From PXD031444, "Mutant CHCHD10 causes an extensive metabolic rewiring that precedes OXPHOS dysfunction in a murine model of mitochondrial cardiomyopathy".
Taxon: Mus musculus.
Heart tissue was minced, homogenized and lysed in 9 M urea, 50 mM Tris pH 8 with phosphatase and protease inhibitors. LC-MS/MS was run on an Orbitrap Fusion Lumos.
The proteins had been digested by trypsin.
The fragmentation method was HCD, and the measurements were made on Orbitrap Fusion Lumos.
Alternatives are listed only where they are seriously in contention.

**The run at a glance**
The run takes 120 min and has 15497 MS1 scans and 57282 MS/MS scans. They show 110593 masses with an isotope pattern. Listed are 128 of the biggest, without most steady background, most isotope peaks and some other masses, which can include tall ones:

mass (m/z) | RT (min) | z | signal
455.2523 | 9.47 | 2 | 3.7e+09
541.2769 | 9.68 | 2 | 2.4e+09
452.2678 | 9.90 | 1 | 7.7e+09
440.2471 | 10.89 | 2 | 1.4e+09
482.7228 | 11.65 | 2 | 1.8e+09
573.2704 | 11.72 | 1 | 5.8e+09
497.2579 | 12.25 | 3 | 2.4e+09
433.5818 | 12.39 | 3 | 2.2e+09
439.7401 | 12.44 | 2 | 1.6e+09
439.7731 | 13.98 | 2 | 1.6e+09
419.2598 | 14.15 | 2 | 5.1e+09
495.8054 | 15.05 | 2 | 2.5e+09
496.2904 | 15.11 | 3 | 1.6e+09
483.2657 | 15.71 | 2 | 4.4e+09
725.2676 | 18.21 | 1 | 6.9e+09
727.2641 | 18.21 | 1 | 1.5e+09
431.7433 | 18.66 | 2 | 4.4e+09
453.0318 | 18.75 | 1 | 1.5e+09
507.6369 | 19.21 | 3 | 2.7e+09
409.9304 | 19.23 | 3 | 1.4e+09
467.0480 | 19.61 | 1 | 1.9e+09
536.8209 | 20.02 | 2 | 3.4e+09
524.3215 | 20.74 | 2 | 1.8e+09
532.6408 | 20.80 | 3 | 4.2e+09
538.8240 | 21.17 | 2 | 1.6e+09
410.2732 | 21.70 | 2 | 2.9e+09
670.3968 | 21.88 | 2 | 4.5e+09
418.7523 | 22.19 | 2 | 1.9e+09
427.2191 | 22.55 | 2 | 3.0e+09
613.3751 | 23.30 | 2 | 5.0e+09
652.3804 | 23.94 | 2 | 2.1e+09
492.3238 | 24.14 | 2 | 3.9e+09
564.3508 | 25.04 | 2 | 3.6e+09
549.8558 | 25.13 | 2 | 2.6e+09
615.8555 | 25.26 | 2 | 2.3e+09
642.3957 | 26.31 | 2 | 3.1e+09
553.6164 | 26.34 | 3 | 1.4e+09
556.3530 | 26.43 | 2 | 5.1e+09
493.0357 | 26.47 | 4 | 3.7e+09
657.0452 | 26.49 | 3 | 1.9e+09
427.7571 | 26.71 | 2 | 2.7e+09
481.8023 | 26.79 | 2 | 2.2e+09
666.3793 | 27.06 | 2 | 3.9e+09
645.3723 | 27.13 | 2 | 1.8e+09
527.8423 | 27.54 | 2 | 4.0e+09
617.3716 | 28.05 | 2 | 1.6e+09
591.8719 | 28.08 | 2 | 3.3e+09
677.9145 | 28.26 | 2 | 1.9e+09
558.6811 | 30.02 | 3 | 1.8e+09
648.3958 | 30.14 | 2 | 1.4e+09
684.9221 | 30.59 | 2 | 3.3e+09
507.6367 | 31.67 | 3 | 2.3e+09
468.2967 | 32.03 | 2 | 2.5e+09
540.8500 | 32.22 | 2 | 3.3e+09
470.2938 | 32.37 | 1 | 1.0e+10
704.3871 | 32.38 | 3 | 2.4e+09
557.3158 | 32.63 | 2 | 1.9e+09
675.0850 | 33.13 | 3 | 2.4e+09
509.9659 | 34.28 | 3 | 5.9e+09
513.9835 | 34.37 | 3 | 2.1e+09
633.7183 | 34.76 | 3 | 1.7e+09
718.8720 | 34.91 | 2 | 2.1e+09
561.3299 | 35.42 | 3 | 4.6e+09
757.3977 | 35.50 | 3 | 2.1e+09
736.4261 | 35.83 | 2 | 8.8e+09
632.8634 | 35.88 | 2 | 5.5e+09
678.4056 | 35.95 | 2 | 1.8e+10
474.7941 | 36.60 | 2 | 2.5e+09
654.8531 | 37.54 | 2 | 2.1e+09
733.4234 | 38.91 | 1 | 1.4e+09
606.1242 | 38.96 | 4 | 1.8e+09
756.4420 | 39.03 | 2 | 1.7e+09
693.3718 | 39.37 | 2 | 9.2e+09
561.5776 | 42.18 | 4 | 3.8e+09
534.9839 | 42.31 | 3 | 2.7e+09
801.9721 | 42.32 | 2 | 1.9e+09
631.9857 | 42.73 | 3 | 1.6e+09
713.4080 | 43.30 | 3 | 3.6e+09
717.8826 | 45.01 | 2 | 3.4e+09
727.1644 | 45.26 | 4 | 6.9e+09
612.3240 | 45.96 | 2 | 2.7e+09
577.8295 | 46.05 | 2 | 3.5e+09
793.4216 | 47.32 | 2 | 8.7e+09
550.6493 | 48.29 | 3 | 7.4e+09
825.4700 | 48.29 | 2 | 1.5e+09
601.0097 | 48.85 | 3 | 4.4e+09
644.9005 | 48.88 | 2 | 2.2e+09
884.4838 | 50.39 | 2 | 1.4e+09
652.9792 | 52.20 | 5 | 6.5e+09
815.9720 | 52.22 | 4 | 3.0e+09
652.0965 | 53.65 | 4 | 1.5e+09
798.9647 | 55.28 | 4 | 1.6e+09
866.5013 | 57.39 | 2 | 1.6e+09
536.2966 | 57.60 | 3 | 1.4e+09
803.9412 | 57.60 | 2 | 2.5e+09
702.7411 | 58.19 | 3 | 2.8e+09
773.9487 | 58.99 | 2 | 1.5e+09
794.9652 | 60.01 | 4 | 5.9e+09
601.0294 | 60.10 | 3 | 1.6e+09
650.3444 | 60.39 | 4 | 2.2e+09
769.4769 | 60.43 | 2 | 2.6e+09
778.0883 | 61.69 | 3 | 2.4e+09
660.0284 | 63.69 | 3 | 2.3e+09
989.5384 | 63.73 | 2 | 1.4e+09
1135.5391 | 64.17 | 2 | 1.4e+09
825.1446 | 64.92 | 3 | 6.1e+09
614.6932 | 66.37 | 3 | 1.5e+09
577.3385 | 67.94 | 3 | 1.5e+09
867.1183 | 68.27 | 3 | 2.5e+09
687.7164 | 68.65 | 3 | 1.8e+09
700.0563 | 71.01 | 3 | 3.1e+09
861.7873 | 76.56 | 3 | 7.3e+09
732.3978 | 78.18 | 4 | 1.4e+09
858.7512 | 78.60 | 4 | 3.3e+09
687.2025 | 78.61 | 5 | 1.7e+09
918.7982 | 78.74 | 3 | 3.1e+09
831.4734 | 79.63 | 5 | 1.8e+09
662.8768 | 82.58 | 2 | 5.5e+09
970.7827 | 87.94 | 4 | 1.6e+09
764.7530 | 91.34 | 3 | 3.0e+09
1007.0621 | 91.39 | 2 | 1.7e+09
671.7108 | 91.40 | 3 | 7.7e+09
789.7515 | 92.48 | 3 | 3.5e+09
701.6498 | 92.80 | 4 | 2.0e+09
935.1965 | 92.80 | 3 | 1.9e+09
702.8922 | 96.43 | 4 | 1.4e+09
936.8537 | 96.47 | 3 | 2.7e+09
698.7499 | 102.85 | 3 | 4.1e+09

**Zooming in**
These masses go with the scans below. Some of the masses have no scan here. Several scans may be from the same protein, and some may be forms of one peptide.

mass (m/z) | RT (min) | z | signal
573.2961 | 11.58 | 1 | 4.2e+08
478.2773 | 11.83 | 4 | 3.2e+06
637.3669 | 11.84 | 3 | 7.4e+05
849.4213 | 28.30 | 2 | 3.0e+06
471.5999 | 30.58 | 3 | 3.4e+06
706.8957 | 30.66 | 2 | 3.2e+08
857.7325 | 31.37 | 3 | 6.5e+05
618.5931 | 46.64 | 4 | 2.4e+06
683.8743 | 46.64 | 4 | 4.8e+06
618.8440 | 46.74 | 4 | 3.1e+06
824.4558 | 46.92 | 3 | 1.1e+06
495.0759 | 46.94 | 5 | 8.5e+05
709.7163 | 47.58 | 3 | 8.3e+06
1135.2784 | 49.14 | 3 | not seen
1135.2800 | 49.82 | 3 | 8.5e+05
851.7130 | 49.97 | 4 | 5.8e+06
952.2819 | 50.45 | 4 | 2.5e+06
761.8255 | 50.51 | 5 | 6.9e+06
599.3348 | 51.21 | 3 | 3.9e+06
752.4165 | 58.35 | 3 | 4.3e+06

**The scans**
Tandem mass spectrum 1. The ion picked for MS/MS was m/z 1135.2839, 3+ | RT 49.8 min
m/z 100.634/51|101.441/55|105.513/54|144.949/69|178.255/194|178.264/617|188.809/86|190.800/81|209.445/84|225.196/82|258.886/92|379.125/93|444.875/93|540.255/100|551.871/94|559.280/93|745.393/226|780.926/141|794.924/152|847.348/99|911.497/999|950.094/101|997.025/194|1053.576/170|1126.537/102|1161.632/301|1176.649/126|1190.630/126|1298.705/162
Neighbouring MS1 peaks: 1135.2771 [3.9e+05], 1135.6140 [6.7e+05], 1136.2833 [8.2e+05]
Leading candidate: [+304.2071]-GC[+57.0215]GPEK[+304.2071]DHVYLQLHHLPPEQLATR [90%]
Explained peaks: 911.497 -> y8, 1161.632 -> y10, 1298.705 -> y11, 745.393 -> b8^2, 794.924 -> b9^2, 997.025 -> b12^2, 1053.576 -> b13^2, 1190.630 -> b15^2

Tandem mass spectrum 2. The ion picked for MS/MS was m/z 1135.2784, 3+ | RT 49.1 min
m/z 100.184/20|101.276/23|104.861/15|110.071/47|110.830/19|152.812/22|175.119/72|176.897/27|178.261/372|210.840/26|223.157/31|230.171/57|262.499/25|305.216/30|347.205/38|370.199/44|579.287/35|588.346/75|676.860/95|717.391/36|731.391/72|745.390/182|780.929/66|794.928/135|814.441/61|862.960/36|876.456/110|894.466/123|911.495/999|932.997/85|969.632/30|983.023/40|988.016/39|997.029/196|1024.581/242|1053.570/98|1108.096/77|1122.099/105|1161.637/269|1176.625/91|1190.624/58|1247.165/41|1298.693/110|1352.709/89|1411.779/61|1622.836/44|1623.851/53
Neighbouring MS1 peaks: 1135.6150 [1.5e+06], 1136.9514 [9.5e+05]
The same precursor as scan 1. Recurring here: scan 1's b8^2, b9^2, b12^2, b13^2, b15^2, y8, y10 and y11.
Leading candidate: [+304.2071]-GC[+57.0215]GPEK[+304.2071]DHVYLQLHHLPPEQLATR [99%]
Explained peaks: 175.119 -> y1, 347.205 -> y3, 588.346 -> y5, 717.391 -> y6, 814.441 -> y7, 911.495 -> y8, 1024.581 -> y9, 1161.637 -> y10, 1298.693 -> y11, 1411.779 -> y12, 579.287 -> b3, 1352.709 -> b7, 676.860 -> b7^2, 745.390 -> b8^2, 794.928 -> b9^2, 876.456 -> b10^2, 932.997 -> b11^2, 997.029 -> b12^2, 1053.570 -> b13^2, 1122.099 -> b14^2, 1190.624 -> b15^2, 1247.165 -> b16^2, 894.466 -> y8-NH3, 988.016 -> b12-H2O^2, 110.071 -> imm(H), 305.216 -> cleaved tag

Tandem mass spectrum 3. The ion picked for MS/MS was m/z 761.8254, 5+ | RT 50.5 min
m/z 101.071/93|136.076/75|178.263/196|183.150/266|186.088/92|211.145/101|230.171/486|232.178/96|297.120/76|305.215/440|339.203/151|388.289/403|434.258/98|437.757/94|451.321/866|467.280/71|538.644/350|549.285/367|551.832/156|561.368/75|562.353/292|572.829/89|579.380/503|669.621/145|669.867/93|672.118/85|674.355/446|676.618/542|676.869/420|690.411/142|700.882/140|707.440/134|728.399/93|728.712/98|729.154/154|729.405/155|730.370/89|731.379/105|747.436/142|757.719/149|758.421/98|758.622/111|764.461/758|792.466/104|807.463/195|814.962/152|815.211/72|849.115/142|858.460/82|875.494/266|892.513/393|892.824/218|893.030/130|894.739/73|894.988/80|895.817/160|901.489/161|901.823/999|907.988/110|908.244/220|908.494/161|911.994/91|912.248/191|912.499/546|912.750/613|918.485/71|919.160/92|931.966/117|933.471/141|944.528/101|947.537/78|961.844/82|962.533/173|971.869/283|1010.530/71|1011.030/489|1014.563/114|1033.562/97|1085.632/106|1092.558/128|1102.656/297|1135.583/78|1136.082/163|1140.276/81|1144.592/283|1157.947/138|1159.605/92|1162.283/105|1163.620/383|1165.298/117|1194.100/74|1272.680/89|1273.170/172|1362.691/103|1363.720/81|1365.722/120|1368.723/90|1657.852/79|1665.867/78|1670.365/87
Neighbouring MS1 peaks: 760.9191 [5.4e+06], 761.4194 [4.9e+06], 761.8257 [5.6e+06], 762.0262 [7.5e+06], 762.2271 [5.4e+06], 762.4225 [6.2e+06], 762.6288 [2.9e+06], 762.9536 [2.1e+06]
Leading candidate: [+304.2071]-EDYK[+304.2071]VRVDEYDYSK[+304.2071]PIQGQQK[+304.2071] [99%]
Explained peaks: 451.321 -> y1, 579.380 -> y2, 707.440 -> y3, 764.461 -> y4, 892.513 -> y5, 1102.656 -> y7, 551.832 -> y7^2, 893.030 -> y10^2, 434.258 -> b1, 549.285 -> b2, 572.829 -> b4^2, 467.280 -> b6^3, 807.463 -> b8^2, 538.644 -> b8^3, 1011.030 -> b11^2, 674.355 -> b11^3, 1092.558 -> b12^2, 728.712 -> b12^3, 1136.082 -> b13^2, 757.719 -> b13^3, 901.823 -> b14^3, 971.869 -> b16^3, 1014.563 -> b17^3, 1033.562 -> b18^3, 561.368 -> y2-H2O, 562.353 -> y2-NH3, 690.411 -> y3-NH3, 747.436 -> y4-NH3, 875.494 -> y5-NH3, 1085.632 -> y7-NH3, 1272.680 -> y16-H2O^2, 758.421 -> parent-NH3^5, 183.150 -> PI-CO internal, 186.088 -> QG internal, 211.145 -> PI internal, 339.203 -> PIQ internal, 101.071 -> imm(Q), 136.076 -> imm(Y), 305.215 -> cleaved tag, 758.622 -> parent-NH3^5+i

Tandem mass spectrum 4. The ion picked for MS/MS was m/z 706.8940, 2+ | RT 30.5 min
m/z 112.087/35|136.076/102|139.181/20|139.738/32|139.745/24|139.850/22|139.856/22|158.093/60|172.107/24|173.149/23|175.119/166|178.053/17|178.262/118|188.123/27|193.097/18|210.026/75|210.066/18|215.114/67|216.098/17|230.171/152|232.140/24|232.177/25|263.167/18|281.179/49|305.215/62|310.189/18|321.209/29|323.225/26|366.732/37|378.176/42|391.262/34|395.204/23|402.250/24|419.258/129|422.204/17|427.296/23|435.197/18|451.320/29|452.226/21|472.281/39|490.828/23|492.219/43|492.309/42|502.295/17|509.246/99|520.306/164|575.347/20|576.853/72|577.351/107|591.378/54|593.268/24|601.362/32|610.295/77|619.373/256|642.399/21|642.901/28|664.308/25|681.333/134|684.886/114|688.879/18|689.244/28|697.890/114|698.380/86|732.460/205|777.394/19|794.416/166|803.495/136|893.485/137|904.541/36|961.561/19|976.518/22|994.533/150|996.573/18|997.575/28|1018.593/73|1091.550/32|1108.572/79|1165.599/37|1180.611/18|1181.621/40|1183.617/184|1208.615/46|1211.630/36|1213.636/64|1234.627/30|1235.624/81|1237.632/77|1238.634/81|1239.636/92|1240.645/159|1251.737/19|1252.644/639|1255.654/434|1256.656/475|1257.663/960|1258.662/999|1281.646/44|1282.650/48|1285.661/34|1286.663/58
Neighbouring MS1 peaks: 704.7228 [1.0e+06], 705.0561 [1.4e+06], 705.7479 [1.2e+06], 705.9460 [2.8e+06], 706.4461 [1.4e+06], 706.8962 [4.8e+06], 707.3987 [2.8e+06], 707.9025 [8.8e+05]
Leading candidate: [+304.2071]-NTVIATGGYGR [99%]
Explained peaks: 175.119 -> y1, 232.140 -> y2, 395.204 -> y3, 452.226 -> y4, 509.246 -> y5, 610.295 -> y6, 681.333 -> y7, 794.416 -> y8, 893.485 -> y9, 994.533 -> y10, 419.258 -> b1, 520.306 -> b2, 619.373 -> b3, 732.460 -> b4, 803.495 -> b5, 904.541 -> b6, 961.561 -> b7, 1018.593 -> b8, 158.093 -> y1-NH3, 215.114 -> y2-NH3, 378.176 -> y3-NH3, 435.197 -> y4-NH3, 492.219 -> y5-NH3, 593.268 -> y6-NH3, 664.308 -> y7-NH3, 777.394 -> y8-NH3, 976.518 -> y10-H2O, 502.295 -> b2-H2O, 601.362 -> b3-H2O, 391.262 -> a1, 492.309 -> a2, 591.378 -> a3, 697.890 -> parent-H2O^2, 698.380 -> parent-NH3^2, 216.098 -> TGG internal, 112.087 -> imm(R-NH3), 136.076 -> imm(Y), 305.215 -> cleaved tag

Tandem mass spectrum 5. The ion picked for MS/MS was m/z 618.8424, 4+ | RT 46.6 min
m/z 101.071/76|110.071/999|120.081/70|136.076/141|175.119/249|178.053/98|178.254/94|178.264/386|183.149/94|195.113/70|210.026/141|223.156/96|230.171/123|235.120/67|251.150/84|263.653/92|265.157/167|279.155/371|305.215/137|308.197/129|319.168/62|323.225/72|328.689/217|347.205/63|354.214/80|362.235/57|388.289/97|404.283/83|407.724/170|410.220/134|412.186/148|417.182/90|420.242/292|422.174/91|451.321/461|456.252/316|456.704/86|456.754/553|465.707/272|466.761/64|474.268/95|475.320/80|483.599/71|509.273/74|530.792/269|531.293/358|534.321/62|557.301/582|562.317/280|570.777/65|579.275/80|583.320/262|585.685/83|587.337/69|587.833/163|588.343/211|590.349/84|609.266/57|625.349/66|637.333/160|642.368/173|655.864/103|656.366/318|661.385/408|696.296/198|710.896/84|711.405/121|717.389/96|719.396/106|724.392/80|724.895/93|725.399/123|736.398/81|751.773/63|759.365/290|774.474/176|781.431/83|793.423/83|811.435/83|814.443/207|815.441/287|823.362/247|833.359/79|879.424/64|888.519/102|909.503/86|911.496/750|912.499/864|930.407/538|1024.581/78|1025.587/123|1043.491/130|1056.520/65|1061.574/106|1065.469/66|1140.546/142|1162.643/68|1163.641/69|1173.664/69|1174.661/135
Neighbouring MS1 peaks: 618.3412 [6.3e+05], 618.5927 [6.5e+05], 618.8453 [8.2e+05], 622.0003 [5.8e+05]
Leading candidate: [+304.2071]-DHVYLQLHHLPPEQLATR picked at isotope +1 [90%]
Explained peaks: 175.119 -> y1, 347.205 -> y3, 588.343 -> y5, 717.389 -> y6, 814.443 -> y7, 407.724 -> y7^2, 911.496 -> y8, 456.252 -> y8^2, 1024.581 -> y9, 420.242 -> b1, 557.301 -> b2, 279.155 -> b2^2, 656.366 -> b3, 328.689 -> b3^2, 410.220 -> b4^2, 466.761 -> b5^2, 530.792 -> b6^2, 1173.664 -> b7, 587.337 -> b7^2, 655.864 -> b8^2, 724.392 -> b9^2, 308.197 -> LPP internal, 101.071 -> imm(Q), 110.071 -> imm(H), 136.076 -> imm(Y), 305.215 -> cleaved tag, 456.754 -> y8^2+i, 531.293 -> b6^2+i, 587.833 -> b7^2+i, 724.895 -> b9^2+i, 725.399 -> b9^2+2i, 815.441 -> y7+i, 912.499 -> y8+i, 1025.587 -> y9+i, 1174.661 -> b7+i

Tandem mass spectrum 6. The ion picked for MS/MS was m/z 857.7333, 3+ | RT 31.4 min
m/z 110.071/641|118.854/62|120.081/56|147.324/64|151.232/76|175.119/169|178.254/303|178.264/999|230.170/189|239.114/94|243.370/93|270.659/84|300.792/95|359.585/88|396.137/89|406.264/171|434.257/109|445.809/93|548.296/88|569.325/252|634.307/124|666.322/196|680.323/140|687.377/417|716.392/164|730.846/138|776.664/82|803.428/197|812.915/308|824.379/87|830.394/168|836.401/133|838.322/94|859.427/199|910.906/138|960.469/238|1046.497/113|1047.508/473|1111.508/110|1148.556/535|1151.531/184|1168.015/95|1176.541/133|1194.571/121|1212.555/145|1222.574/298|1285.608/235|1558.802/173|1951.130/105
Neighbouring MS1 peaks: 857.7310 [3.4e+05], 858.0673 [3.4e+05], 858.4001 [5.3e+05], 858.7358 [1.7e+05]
Leading candidate: [+304.2071]-TYFSC[+57.0215]TSAHTSTGDGTAM[+15.9949]VTR [99%]
Explained peaks: 175.119 -> y1, 1111.508 -> y11, 1212.555 -> y12, 406.264 -> b1, 569.325 -> b2, 716.392 -> b3, 803.428 -> b4, 1151.531 -> b7, 1222.574 -> b8, 680.323 -> b9^2, 730.846 -> b10^2, 910.906 -> b14^2, 687.377 -> y7-CH4SO, 859.427 -> y9-CH4SO, 1047.508 -> y11-CH4SO, 1148.556 -> y12-CH4SO, 1285.608 -> y13-CH4SO, 1046.497 -> b6-H2O, 836.401 -> parent-CH4SO^3, 110.071 -> imm(H), 120.081 -> imm(F)

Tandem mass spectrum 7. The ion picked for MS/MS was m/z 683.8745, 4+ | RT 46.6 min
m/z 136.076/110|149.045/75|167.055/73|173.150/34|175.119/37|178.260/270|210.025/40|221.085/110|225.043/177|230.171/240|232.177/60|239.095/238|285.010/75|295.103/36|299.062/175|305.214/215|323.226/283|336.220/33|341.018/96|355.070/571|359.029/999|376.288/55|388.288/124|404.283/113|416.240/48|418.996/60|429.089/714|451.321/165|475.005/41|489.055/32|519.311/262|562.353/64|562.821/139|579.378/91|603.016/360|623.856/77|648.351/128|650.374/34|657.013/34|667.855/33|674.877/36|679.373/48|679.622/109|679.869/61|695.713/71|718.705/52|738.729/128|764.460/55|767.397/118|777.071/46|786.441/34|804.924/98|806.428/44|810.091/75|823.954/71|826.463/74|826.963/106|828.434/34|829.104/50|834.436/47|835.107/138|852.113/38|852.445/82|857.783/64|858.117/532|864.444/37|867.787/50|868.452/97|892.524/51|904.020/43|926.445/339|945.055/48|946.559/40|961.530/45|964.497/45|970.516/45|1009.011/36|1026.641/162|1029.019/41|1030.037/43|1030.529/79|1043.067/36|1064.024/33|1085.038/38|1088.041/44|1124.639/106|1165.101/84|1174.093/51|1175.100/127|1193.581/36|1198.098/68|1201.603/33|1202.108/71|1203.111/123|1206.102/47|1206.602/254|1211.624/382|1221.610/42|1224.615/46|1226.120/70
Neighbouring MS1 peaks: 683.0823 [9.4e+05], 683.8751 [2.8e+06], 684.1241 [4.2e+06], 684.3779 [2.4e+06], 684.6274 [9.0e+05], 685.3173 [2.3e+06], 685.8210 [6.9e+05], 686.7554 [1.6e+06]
Leading candidate: unassigned

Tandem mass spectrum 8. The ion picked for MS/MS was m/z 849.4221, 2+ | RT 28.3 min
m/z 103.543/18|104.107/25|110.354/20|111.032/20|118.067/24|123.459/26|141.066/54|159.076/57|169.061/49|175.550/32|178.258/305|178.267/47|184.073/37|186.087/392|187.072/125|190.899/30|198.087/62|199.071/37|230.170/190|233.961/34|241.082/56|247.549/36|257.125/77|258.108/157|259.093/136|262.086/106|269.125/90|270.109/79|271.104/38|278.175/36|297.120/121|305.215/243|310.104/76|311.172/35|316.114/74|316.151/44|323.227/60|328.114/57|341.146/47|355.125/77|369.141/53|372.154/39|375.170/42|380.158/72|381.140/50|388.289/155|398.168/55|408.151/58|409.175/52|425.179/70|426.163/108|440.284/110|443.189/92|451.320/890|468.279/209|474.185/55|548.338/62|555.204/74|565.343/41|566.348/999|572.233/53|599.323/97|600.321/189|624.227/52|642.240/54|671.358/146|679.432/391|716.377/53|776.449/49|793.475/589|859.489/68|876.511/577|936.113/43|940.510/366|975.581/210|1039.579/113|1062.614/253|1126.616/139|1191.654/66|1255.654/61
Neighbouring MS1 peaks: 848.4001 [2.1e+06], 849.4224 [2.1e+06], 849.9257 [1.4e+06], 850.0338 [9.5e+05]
Leading candidate: ANAGEESVM[+15.9949]NLDK[+304.2071] [99%]
Explained peaks: 451.320 -> y1, 566.348 -> y2, 679.432 -> y3, 793.475 -> y4, 940.510 -> y5, 1039.579 -> y6, 1126.616 -> y7, 1255.654 -> y8, 186.087 -> b2, 257.125 -> b3, 443.189 -> b5, 572.233 -> b6, 548.338 -> y2-H2O, 776.449 -> y4-NH3, 876.511 -> y5-CH4SO, 975.581 -> y6-CH4SO, 1062.614 -> y7-CH4SO, 1191.654 -> y8-CH4SO, 169.061 -> b2-NH3, 297.120 -> b4-NH3, 425.179 -> b5-H2O, 426.163 -> b5-NH3, 555.204 -> b6-NH3, 642.240 -> b7-NH3, 159.076 -> GE-CO internal, 187.072 -> GE internal, 241.082 -> EE-H2O internal, 258.108 -> AGE internal, 259.093 -> EE internal, 262.086 -> M[+15.9949]N internal, 316.114 -> GEE internal, 316.151 -> ESV internal, 372.154 -> NAGE internal, 375.170 -> M[+15.9949]NL internal, 305.215 -> cleaved tag

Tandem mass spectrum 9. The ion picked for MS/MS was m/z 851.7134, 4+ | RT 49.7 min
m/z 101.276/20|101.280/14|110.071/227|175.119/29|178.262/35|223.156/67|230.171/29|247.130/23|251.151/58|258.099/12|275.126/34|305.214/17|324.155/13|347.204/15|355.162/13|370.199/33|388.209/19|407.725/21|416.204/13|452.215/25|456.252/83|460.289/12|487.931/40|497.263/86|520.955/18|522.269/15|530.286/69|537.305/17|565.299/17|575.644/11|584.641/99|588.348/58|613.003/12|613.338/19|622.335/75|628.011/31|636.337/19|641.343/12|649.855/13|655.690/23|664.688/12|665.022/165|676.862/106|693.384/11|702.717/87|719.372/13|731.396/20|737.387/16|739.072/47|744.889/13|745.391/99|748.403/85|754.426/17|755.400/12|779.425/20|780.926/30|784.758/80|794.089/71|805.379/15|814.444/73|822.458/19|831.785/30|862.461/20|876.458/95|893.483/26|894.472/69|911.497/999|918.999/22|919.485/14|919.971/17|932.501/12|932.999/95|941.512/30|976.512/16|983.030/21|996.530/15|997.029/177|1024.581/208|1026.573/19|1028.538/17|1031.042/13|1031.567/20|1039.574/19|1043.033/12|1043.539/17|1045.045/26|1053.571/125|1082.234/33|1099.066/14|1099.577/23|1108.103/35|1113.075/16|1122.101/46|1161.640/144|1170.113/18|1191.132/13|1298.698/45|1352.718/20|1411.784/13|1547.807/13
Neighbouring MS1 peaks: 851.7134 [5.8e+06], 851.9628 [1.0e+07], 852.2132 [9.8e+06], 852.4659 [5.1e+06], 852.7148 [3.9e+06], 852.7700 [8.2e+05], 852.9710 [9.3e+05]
The same neutral mass as scan 1, in a different charge state and at about the same time. Recurring here: scan 1's b8^2, b12^2, b13^2, y8, y10 and y11.
Leading candidate: [+304.2071]-GC[+57.0215]GPEK[+304.2071]DHVYLQLHHLPPEQLATR [99%]
Explained peaks: 175.119 -> y1, 347.204 -> y3, 460.289 -> y4, 588.348 -> y5, 814.444 -> y7, 407.725 -> y7^2, 911.497 -> y8, 456.252 -> y8^2, 1024.581 -> y9, 1161.640 -> y10, 1298.698 -> y11, 649.855 -> y11^2, 1411.784 -> y12, 522.269 -> b2, 805.379 -> b5, 1352.718 -> b7, 676.862 -> b7^2, 745.391 -> b8^2, 497.263 -> b8^3, 530.286 -> b9^3, 876.458 -> b10^2, 584.641 -> b10^3, 932.999 -> b11^2, 622.335 -> b11^3, 997.029 -> b12^2, 665.022 -> b12^3, 1053.571 -> b13^2, 702.717 -> b13^3, 1122.101 -> b14^2, 748.403 -> b14^3, 794.089 -> b15^3, 831.785 -> b16^3, 893.483 -> y8-H2O, 894.472 -> y8-NH3, 641.343 -> y11-NH3^2, 223.156 -> LH-CO internal, 247.130 -> HH-CO internal, 251.151 -> LH internal, 275.126 -> HH internal, 324.155 -> PPE internal, 355.162 -> PEQ internal, 388.209 -> LHH internal, 452.215 -> PPEQ internal, 565.299 -> PPEQL internal, 636.337 -> PPEQLA internal, 110.071 -> imm(H), 305.214 -> cleaved tag

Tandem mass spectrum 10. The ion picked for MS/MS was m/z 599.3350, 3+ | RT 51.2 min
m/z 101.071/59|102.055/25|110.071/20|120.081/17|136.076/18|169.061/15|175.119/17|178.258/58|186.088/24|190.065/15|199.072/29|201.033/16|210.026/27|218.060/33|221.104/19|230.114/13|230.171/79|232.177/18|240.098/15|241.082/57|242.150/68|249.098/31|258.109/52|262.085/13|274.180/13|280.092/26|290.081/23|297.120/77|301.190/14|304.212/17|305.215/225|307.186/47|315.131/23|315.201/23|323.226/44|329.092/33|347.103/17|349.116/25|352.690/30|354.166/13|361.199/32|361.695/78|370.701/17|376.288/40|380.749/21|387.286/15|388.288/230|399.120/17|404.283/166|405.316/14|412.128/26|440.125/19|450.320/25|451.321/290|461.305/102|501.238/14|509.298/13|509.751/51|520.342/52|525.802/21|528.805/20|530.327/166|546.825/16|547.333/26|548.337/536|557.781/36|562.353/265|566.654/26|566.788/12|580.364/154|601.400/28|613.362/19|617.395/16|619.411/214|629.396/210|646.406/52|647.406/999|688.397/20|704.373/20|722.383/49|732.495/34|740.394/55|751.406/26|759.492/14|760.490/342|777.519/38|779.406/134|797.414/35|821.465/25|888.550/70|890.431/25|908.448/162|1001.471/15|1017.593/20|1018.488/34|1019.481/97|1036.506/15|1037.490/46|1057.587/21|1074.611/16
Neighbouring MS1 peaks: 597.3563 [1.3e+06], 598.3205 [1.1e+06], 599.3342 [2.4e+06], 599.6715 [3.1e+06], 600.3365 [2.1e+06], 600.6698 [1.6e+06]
Leading candidate: unassigned

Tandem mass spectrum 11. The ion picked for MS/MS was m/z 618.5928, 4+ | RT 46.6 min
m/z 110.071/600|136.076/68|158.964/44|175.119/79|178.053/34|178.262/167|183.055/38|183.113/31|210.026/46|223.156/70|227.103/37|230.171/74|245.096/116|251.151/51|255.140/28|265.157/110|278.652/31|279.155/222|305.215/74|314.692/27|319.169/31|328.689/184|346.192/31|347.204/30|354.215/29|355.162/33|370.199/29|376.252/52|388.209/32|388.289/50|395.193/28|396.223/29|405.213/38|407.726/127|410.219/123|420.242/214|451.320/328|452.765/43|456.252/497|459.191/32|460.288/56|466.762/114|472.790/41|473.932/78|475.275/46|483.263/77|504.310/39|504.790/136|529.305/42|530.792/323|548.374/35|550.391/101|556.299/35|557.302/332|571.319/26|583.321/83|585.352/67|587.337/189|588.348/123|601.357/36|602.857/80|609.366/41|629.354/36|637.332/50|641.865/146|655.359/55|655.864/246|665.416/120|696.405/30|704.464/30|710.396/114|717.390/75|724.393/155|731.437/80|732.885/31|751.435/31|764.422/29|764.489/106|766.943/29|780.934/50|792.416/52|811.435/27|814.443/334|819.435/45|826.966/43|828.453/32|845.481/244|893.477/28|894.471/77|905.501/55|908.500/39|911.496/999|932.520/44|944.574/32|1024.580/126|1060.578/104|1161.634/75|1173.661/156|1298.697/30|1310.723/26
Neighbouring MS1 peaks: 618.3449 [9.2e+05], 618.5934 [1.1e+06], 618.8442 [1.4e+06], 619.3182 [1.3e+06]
Relative to scan 2, the neutral mass is about 932.47 Da lighter. Shared peaks include scan 2's y3, y5, y6, y7, y8, y9, y10 and y11. Moved by the same mass, divided by the ion's charge: scan 2's b7 to 420.242 (b1 here), b8^2 to 279.155 (b2^2 here), b9^2 to 328.689 (b3^2 here), b10^2 to 410.219 (b4^2 here), b11^2 to 466.762 (b5^2 here).
Leading candidate: [+304.2071]-DHVYLQLHHLPPEQLATR [99%]
Explained peaks: 175.119 -> y1, 347.204 -> y3, 460.288 -> y4, 588.348 -> y5, 717.390 -> y6, 814.443 -> y7, 407.726 -> y7^2, 911.496 -> y8, 456.252 -> y8^2, 1024.580 -> y9, 1161.634 -> y10, 1298.697 -> y11, 826.966 -> y14^2, 908.500 -> y15^2, 420.242 -> b1, 557.302 -> b2, 279.155 -> b2^2, 328.689 -> b3^2, 819.435 -> b4, 410.219 -> b4^2, 932.520 -> b5, 466.762 -> b5^2, 1060.578 -> b6, 530.792 -> b6^2, 1173.661 -> b7, 587.337 -> b7^2, 1310.723 -> b8, 655.864 -> b8^2, 724.393 -> b9^2, 483.263 -> b9^3, 780.934 -> b10^2, 571.319 -> y5-NH3, 893.477 -> y8-H2O, 894.471 -> y8-NH3, 529.305 -> a2, 223.156 -> LH-CO internal, 227.103 -> PE internal, 251.151 -> LH internal, 355.162 -> PEQ internal, 388.209 -> LHH internal, 405.213 -> YLQ internal, 110.071 -> imm(H), 136.076 -> imm(Y), 305.215 -> cleaved tag

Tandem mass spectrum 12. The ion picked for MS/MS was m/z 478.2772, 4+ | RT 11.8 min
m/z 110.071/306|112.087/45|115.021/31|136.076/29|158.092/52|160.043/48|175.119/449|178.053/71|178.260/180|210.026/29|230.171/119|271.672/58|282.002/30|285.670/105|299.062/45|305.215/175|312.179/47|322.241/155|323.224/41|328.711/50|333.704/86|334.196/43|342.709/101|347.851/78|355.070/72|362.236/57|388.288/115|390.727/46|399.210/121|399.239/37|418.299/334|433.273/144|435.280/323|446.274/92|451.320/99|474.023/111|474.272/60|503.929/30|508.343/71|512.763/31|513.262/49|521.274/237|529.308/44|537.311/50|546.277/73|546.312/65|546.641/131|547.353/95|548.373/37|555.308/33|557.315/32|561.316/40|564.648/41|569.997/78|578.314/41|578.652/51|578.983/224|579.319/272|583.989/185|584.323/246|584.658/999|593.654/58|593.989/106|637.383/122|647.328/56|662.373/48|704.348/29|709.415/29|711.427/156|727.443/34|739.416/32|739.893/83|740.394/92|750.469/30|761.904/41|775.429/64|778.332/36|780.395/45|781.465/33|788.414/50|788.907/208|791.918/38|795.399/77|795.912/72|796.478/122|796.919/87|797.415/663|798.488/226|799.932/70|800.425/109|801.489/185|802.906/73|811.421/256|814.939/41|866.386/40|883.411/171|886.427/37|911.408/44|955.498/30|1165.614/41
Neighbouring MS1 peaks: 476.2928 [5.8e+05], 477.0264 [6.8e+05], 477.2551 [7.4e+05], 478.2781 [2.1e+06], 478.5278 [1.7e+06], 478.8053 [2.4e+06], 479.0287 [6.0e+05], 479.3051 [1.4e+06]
Leading candidate: [+304.2071]-GAHAREDYK[+304.2071]VR [98%]
Explained peaks: 175.119 -> y1, 435.280 -> y4^2, 557.315 -> y6^2, 739.416 -> y9^2, 362.236 -> b1, 433.273 -> b2, 285.670 -> b3^2, 399.239 -> b5^2, 521.274 -> b7^2, 347.851 -> b7^3, 546.312 -> b9^3, 158.092 -> y1-NH3, 662.373 -> y8-NH3^2, 390.727 -> b5-NH3^2, 512.763 -> b7-NH3^2, 474.023 -> parent-NH3^4, 110.071 -> imm(H), 112.087 -> imm(R-NH3), 136.076 -> imm(Y), 305.215 -> cleaved tag, 474.272 -> parent-NH3^4+i

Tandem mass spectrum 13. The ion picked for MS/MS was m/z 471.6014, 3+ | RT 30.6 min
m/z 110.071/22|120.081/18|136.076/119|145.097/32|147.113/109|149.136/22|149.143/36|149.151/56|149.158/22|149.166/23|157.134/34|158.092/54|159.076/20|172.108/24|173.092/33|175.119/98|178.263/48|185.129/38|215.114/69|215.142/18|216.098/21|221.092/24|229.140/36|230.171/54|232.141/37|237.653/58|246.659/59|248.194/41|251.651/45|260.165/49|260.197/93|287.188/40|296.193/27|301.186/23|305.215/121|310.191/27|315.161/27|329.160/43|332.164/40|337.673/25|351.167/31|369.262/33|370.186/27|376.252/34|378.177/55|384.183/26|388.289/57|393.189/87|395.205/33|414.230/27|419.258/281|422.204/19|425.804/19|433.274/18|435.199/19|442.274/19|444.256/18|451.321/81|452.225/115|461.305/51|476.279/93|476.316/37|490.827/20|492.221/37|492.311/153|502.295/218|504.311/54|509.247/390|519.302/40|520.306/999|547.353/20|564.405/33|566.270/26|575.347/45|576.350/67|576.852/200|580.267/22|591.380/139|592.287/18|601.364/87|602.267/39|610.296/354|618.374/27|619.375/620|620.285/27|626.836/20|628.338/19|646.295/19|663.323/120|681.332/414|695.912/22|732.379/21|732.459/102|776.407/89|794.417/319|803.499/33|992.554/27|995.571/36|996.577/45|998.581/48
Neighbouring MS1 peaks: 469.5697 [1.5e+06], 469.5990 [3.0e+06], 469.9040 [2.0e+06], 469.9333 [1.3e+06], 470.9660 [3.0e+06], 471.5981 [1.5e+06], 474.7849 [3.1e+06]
The same neutral mass as scan 4, at another charge and at about the same time. The peaks in common include scan 4's y1, y2, y3, y4, y5, y6, y7 and y8.
Leading candidate: [+304.2071]-NTVIATGGYGR [99%]
Explained peaks: 175.119 -> y1, 232.141 -> y2, 395.205 -> y3, 452.225 -> y4, 509.247 -> y5, 610.296 -> y6, 681.332 -> y7, 794.417 -> y8, 419.258 -> b1, 520.306 -> b2, 619.375 -> b3, 732.459 -> b4, 803.499 -> b5, 158.092 -> y1-NH3, 215.114 -> y2-NH3, 378.177 -> y3-NH3, 435.199 -> y4-NH3, 492.221 -> y5-NH3, 592.287 -> y6-H2O, 663.323 -> y7-H2O, 332.164 -> y7-H2O^2, 776.407 -> y8-H2O, 502.295 -> b2-H2O, 601.364 -> b3-H2O, 492.311 -> a2, 591.380 -> a3, 145.097 -> AT-CO internal, 157.134 -> IA-CO internal, 159.076 -> TG internal, 173.092 -> AT internal, 185.129 -> IA internal, 216.098 -> TGG internal, 221.092 -> GY internal, 136.076 -> imm(Y), 305.215 -> cleaved tag

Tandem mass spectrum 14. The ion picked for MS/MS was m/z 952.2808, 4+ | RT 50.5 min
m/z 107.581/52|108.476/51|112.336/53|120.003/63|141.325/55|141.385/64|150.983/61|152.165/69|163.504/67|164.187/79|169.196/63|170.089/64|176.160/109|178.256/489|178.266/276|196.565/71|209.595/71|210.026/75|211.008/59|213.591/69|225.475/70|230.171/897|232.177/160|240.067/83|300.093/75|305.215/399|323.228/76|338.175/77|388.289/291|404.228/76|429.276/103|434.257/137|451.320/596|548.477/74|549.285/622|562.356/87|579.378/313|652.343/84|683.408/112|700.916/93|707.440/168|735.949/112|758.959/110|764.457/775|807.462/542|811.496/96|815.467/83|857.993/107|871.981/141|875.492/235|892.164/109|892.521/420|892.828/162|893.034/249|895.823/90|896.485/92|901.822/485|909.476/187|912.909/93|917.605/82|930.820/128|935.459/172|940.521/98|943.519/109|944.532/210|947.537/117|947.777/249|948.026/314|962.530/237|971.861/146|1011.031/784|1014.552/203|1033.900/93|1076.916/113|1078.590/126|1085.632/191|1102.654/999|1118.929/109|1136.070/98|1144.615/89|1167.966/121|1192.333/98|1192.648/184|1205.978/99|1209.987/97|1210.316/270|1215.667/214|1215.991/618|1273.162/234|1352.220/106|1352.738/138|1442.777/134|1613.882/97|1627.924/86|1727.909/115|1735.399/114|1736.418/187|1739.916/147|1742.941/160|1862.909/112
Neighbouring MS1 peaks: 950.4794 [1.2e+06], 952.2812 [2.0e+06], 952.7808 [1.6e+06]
Leading candidate: [+304.2071]-EDYK[+304.2071]VRVDEYDYSK[+304.2071]PIQGQQK[+304.2071] picked at isotope +1 [99%]
Explained peaks: 451.320 -> y1, 579.378 -> y2, 707.440 -> y3, 764.457 -> y4, 892.521 -> y5, 1102.654 -> y7, 811.496 -> y9^2, 893.034 -> y10^2, 434.257 -> b1, 549.285 -> b2, 807.462 -> b8^2, 1742.941 -> b9, 871.981 -> b9^2, 1011.031 -> b11^2, 1136.070 -> b13^2, 1352.220 -> b14^2, 901.822 -> b14^3, 971.861 -> b16^3, 1014.552 -> b17^3, 1118.929 -> b20^3, 562.356 -> y2-NH3, 875.492 -> y5-NH3, 1085.632 -> y7-NH3, 947.537 -> parent-H2O^4, 947.777 -> parent-NH3^4, 652.343 -> PIQGQQ internal, 683.408 -> YSK[+304.2071] internal, 305.215 -> cleaved tag, 948.026 -> parent-NH3^4+i

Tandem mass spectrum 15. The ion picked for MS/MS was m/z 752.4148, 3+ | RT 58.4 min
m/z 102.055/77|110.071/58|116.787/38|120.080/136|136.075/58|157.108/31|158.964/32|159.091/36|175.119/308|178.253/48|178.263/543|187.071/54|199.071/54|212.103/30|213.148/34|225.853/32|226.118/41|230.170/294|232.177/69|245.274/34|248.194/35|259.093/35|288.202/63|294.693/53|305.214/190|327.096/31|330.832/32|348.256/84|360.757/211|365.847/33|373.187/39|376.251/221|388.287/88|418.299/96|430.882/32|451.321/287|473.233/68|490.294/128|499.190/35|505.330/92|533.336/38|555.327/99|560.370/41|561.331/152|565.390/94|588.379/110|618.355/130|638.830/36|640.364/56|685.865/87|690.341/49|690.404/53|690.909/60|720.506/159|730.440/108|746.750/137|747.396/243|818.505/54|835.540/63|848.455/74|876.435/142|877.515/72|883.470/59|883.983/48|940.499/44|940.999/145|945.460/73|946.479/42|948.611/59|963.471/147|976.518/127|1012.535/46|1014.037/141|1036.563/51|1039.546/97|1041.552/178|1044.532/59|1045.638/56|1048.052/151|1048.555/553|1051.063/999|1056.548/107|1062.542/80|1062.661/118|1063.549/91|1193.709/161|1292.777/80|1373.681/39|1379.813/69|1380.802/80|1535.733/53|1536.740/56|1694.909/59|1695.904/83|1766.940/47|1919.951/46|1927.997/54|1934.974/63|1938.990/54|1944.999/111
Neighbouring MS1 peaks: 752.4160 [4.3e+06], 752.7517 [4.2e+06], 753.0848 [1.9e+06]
Leading candidate: [+304.2071]-ANAGEESVMNLDK[+304.2071]LR [99%]
Explained peaks: 175.119 -> y1, 288.202 -> y2, 720.506 -> y3, 360.757 -> y3^2, 835.540 -> y4, 948.611 -> y5, 1062.661 -> y6, 1193.709 -> y7, 1292.777 -> y8, 1379.813 -> y9, 690.404 -> y9^2, 1694.909 -> y12, 883.470 -> y13^2, 940.499 -> y14^2, 376.251 -> b1, 490.294 -> b2, 561.331 -> b3, 618.355 -> b4, 747.396 -> b5, 876.435 -> b6, 963.471 -> b7, 1062.542 -> b8, 1535.733 -> b12, 157.108 -> y1-H2O, 818.505 -> y4-NH3, 1045.638 -> y6-NH3, 945.460 -> b7-H2O, 1044.532 -> b8-H2O, 348.256 -> a1, 533.336 -> a3, 102.055 -> imm(E), 305.214 -> cleaved tag, 690.909 -> y9^2+i, 1063.549 -> b8+i, 1536.740 -> b12+i, 1695.904 -> y12+i

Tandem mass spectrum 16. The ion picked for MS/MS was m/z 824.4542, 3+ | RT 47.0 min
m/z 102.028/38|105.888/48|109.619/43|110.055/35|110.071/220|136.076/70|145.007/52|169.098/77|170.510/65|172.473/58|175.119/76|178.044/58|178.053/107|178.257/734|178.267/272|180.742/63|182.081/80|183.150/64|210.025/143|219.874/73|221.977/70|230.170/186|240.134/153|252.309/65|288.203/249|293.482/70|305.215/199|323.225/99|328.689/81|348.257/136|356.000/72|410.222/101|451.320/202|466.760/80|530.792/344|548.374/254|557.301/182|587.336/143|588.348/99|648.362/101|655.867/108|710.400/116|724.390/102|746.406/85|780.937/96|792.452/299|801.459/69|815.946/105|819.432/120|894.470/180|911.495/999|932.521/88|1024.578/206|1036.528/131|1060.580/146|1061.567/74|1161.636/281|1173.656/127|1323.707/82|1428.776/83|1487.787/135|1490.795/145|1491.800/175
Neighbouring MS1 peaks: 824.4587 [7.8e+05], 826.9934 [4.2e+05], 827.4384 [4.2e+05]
The same neutral mass as scan 11, in a different charge state and at about the same time. Shared peaks include that scan's b8^2, b9^2, b10^2, y1, y5, y8, y9 and y10.
Leading candidate: [+304.2071]-DHVYLQLHHLPPEQLATR [99%]
Explained peaks: 175.119 -> y1, 588.348 -> y5, 911.495 -> y8, 1024.578 -> y9, 1161.636 -> y10, 557.301 -> b2, 328.689 -> b3^2, 819.432 -> b4, 410.222 -> b4^2, 932.521 -> b5, 466.760 -> b5^2, 1060.580 -> b6, 530.792 -> b6^2, 1173.656 -> b7, 587.336 -> b7^2, 655.867 -> b8^2, 724.390 -> b9^2, 780.937 -> b10^2, 894.470 -> y8-NH3, 110.071 -> imm(H), 136.076 -> imm(Y), 305.215 -> cleaved tag

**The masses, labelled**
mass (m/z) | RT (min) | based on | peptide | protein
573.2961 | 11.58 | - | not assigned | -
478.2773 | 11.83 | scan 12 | [+304.2071]-GAHAREDYK[+304.2071]VR | Sdha
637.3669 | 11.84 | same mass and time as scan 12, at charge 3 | [+304.2071]-GAHAREDYK[+304.2071]VR | Sdha
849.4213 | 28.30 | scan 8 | ANAGEESVM[+15.9949]NLDK[+304.2071] | Sdha
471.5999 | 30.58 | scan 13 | [+304.2071]-NTVIATGGYGR | Sdha
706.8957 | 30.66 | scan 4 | [+304.2071]-NTVIATGGYGR | Sdha
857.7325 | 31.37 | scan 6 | [+304.2071]-TYFSC[+57.0215]TSAHTSTGDGTAM[+15.9949]VTR | Sdha
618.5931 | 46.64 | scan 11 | [+304.2071]-DHVYLQLHHLPPEQLATR | Sdha
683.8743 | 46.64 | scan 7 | not assigned | -
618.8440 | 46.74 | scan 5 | [+304.2071]-DHVYLQLHHLPPEQLATR picked at isotope +1 | Sdha
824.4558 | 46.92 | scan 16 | [+304.2071]-DHVYLQLHHLPPEQLATR | Sdha
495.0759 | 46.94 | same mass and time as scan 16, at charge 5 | [+304.2071]-DHVYLQLHHLPPEQLATR | Sdha
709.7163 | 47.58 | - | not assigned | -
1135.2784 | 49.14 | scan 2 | [+304.2071]-GC[+57.0215]GPEK[+304.2071]DHVYLQLHHLPPEQLATR | Sdha
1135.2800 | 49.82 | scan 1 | [+304.2071]-GC[+57.0215]GPEK[+304.2071]DHVYLQLHHLPPEQLATR | Sdha
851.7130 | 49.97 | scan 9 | [+304.2071]-GC[+57.0215]GPEK[+304.2071]DHVYLQLHHLPPEQLATR | Sdha
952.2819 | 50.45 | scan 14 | [+304.2071]-EDYK[+304.2071]VRVDEYDYSK[+304.2071]PIQGQQK[+304.2071] picked at isotope +1 | Sdha
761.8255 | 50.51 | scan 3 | [+304.2071]-EDYK[+304.2071]VRVDEYDYSK[+304.2071]PIQGQQK[+304.2071] | Sdha
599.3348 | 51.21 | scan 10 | not assigned | -
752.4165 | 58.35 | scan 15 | [+304.2071]-ANAGEESVMNLDK[+304.2071]LR | Sdha

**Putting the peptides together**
- Scans 1, 2, 3, 4, 5, 6, 8, 9, 11, 12, 13, 14, 15 and 16: 8 peptides of Succinate dehydrogenase [ubiquinone] flavoprotein subunit, mitochondrial (Sdha, Q8K2B3). These scans cover residues 251-282, 356-379, 486-500 and 590-615 of its 664 residues.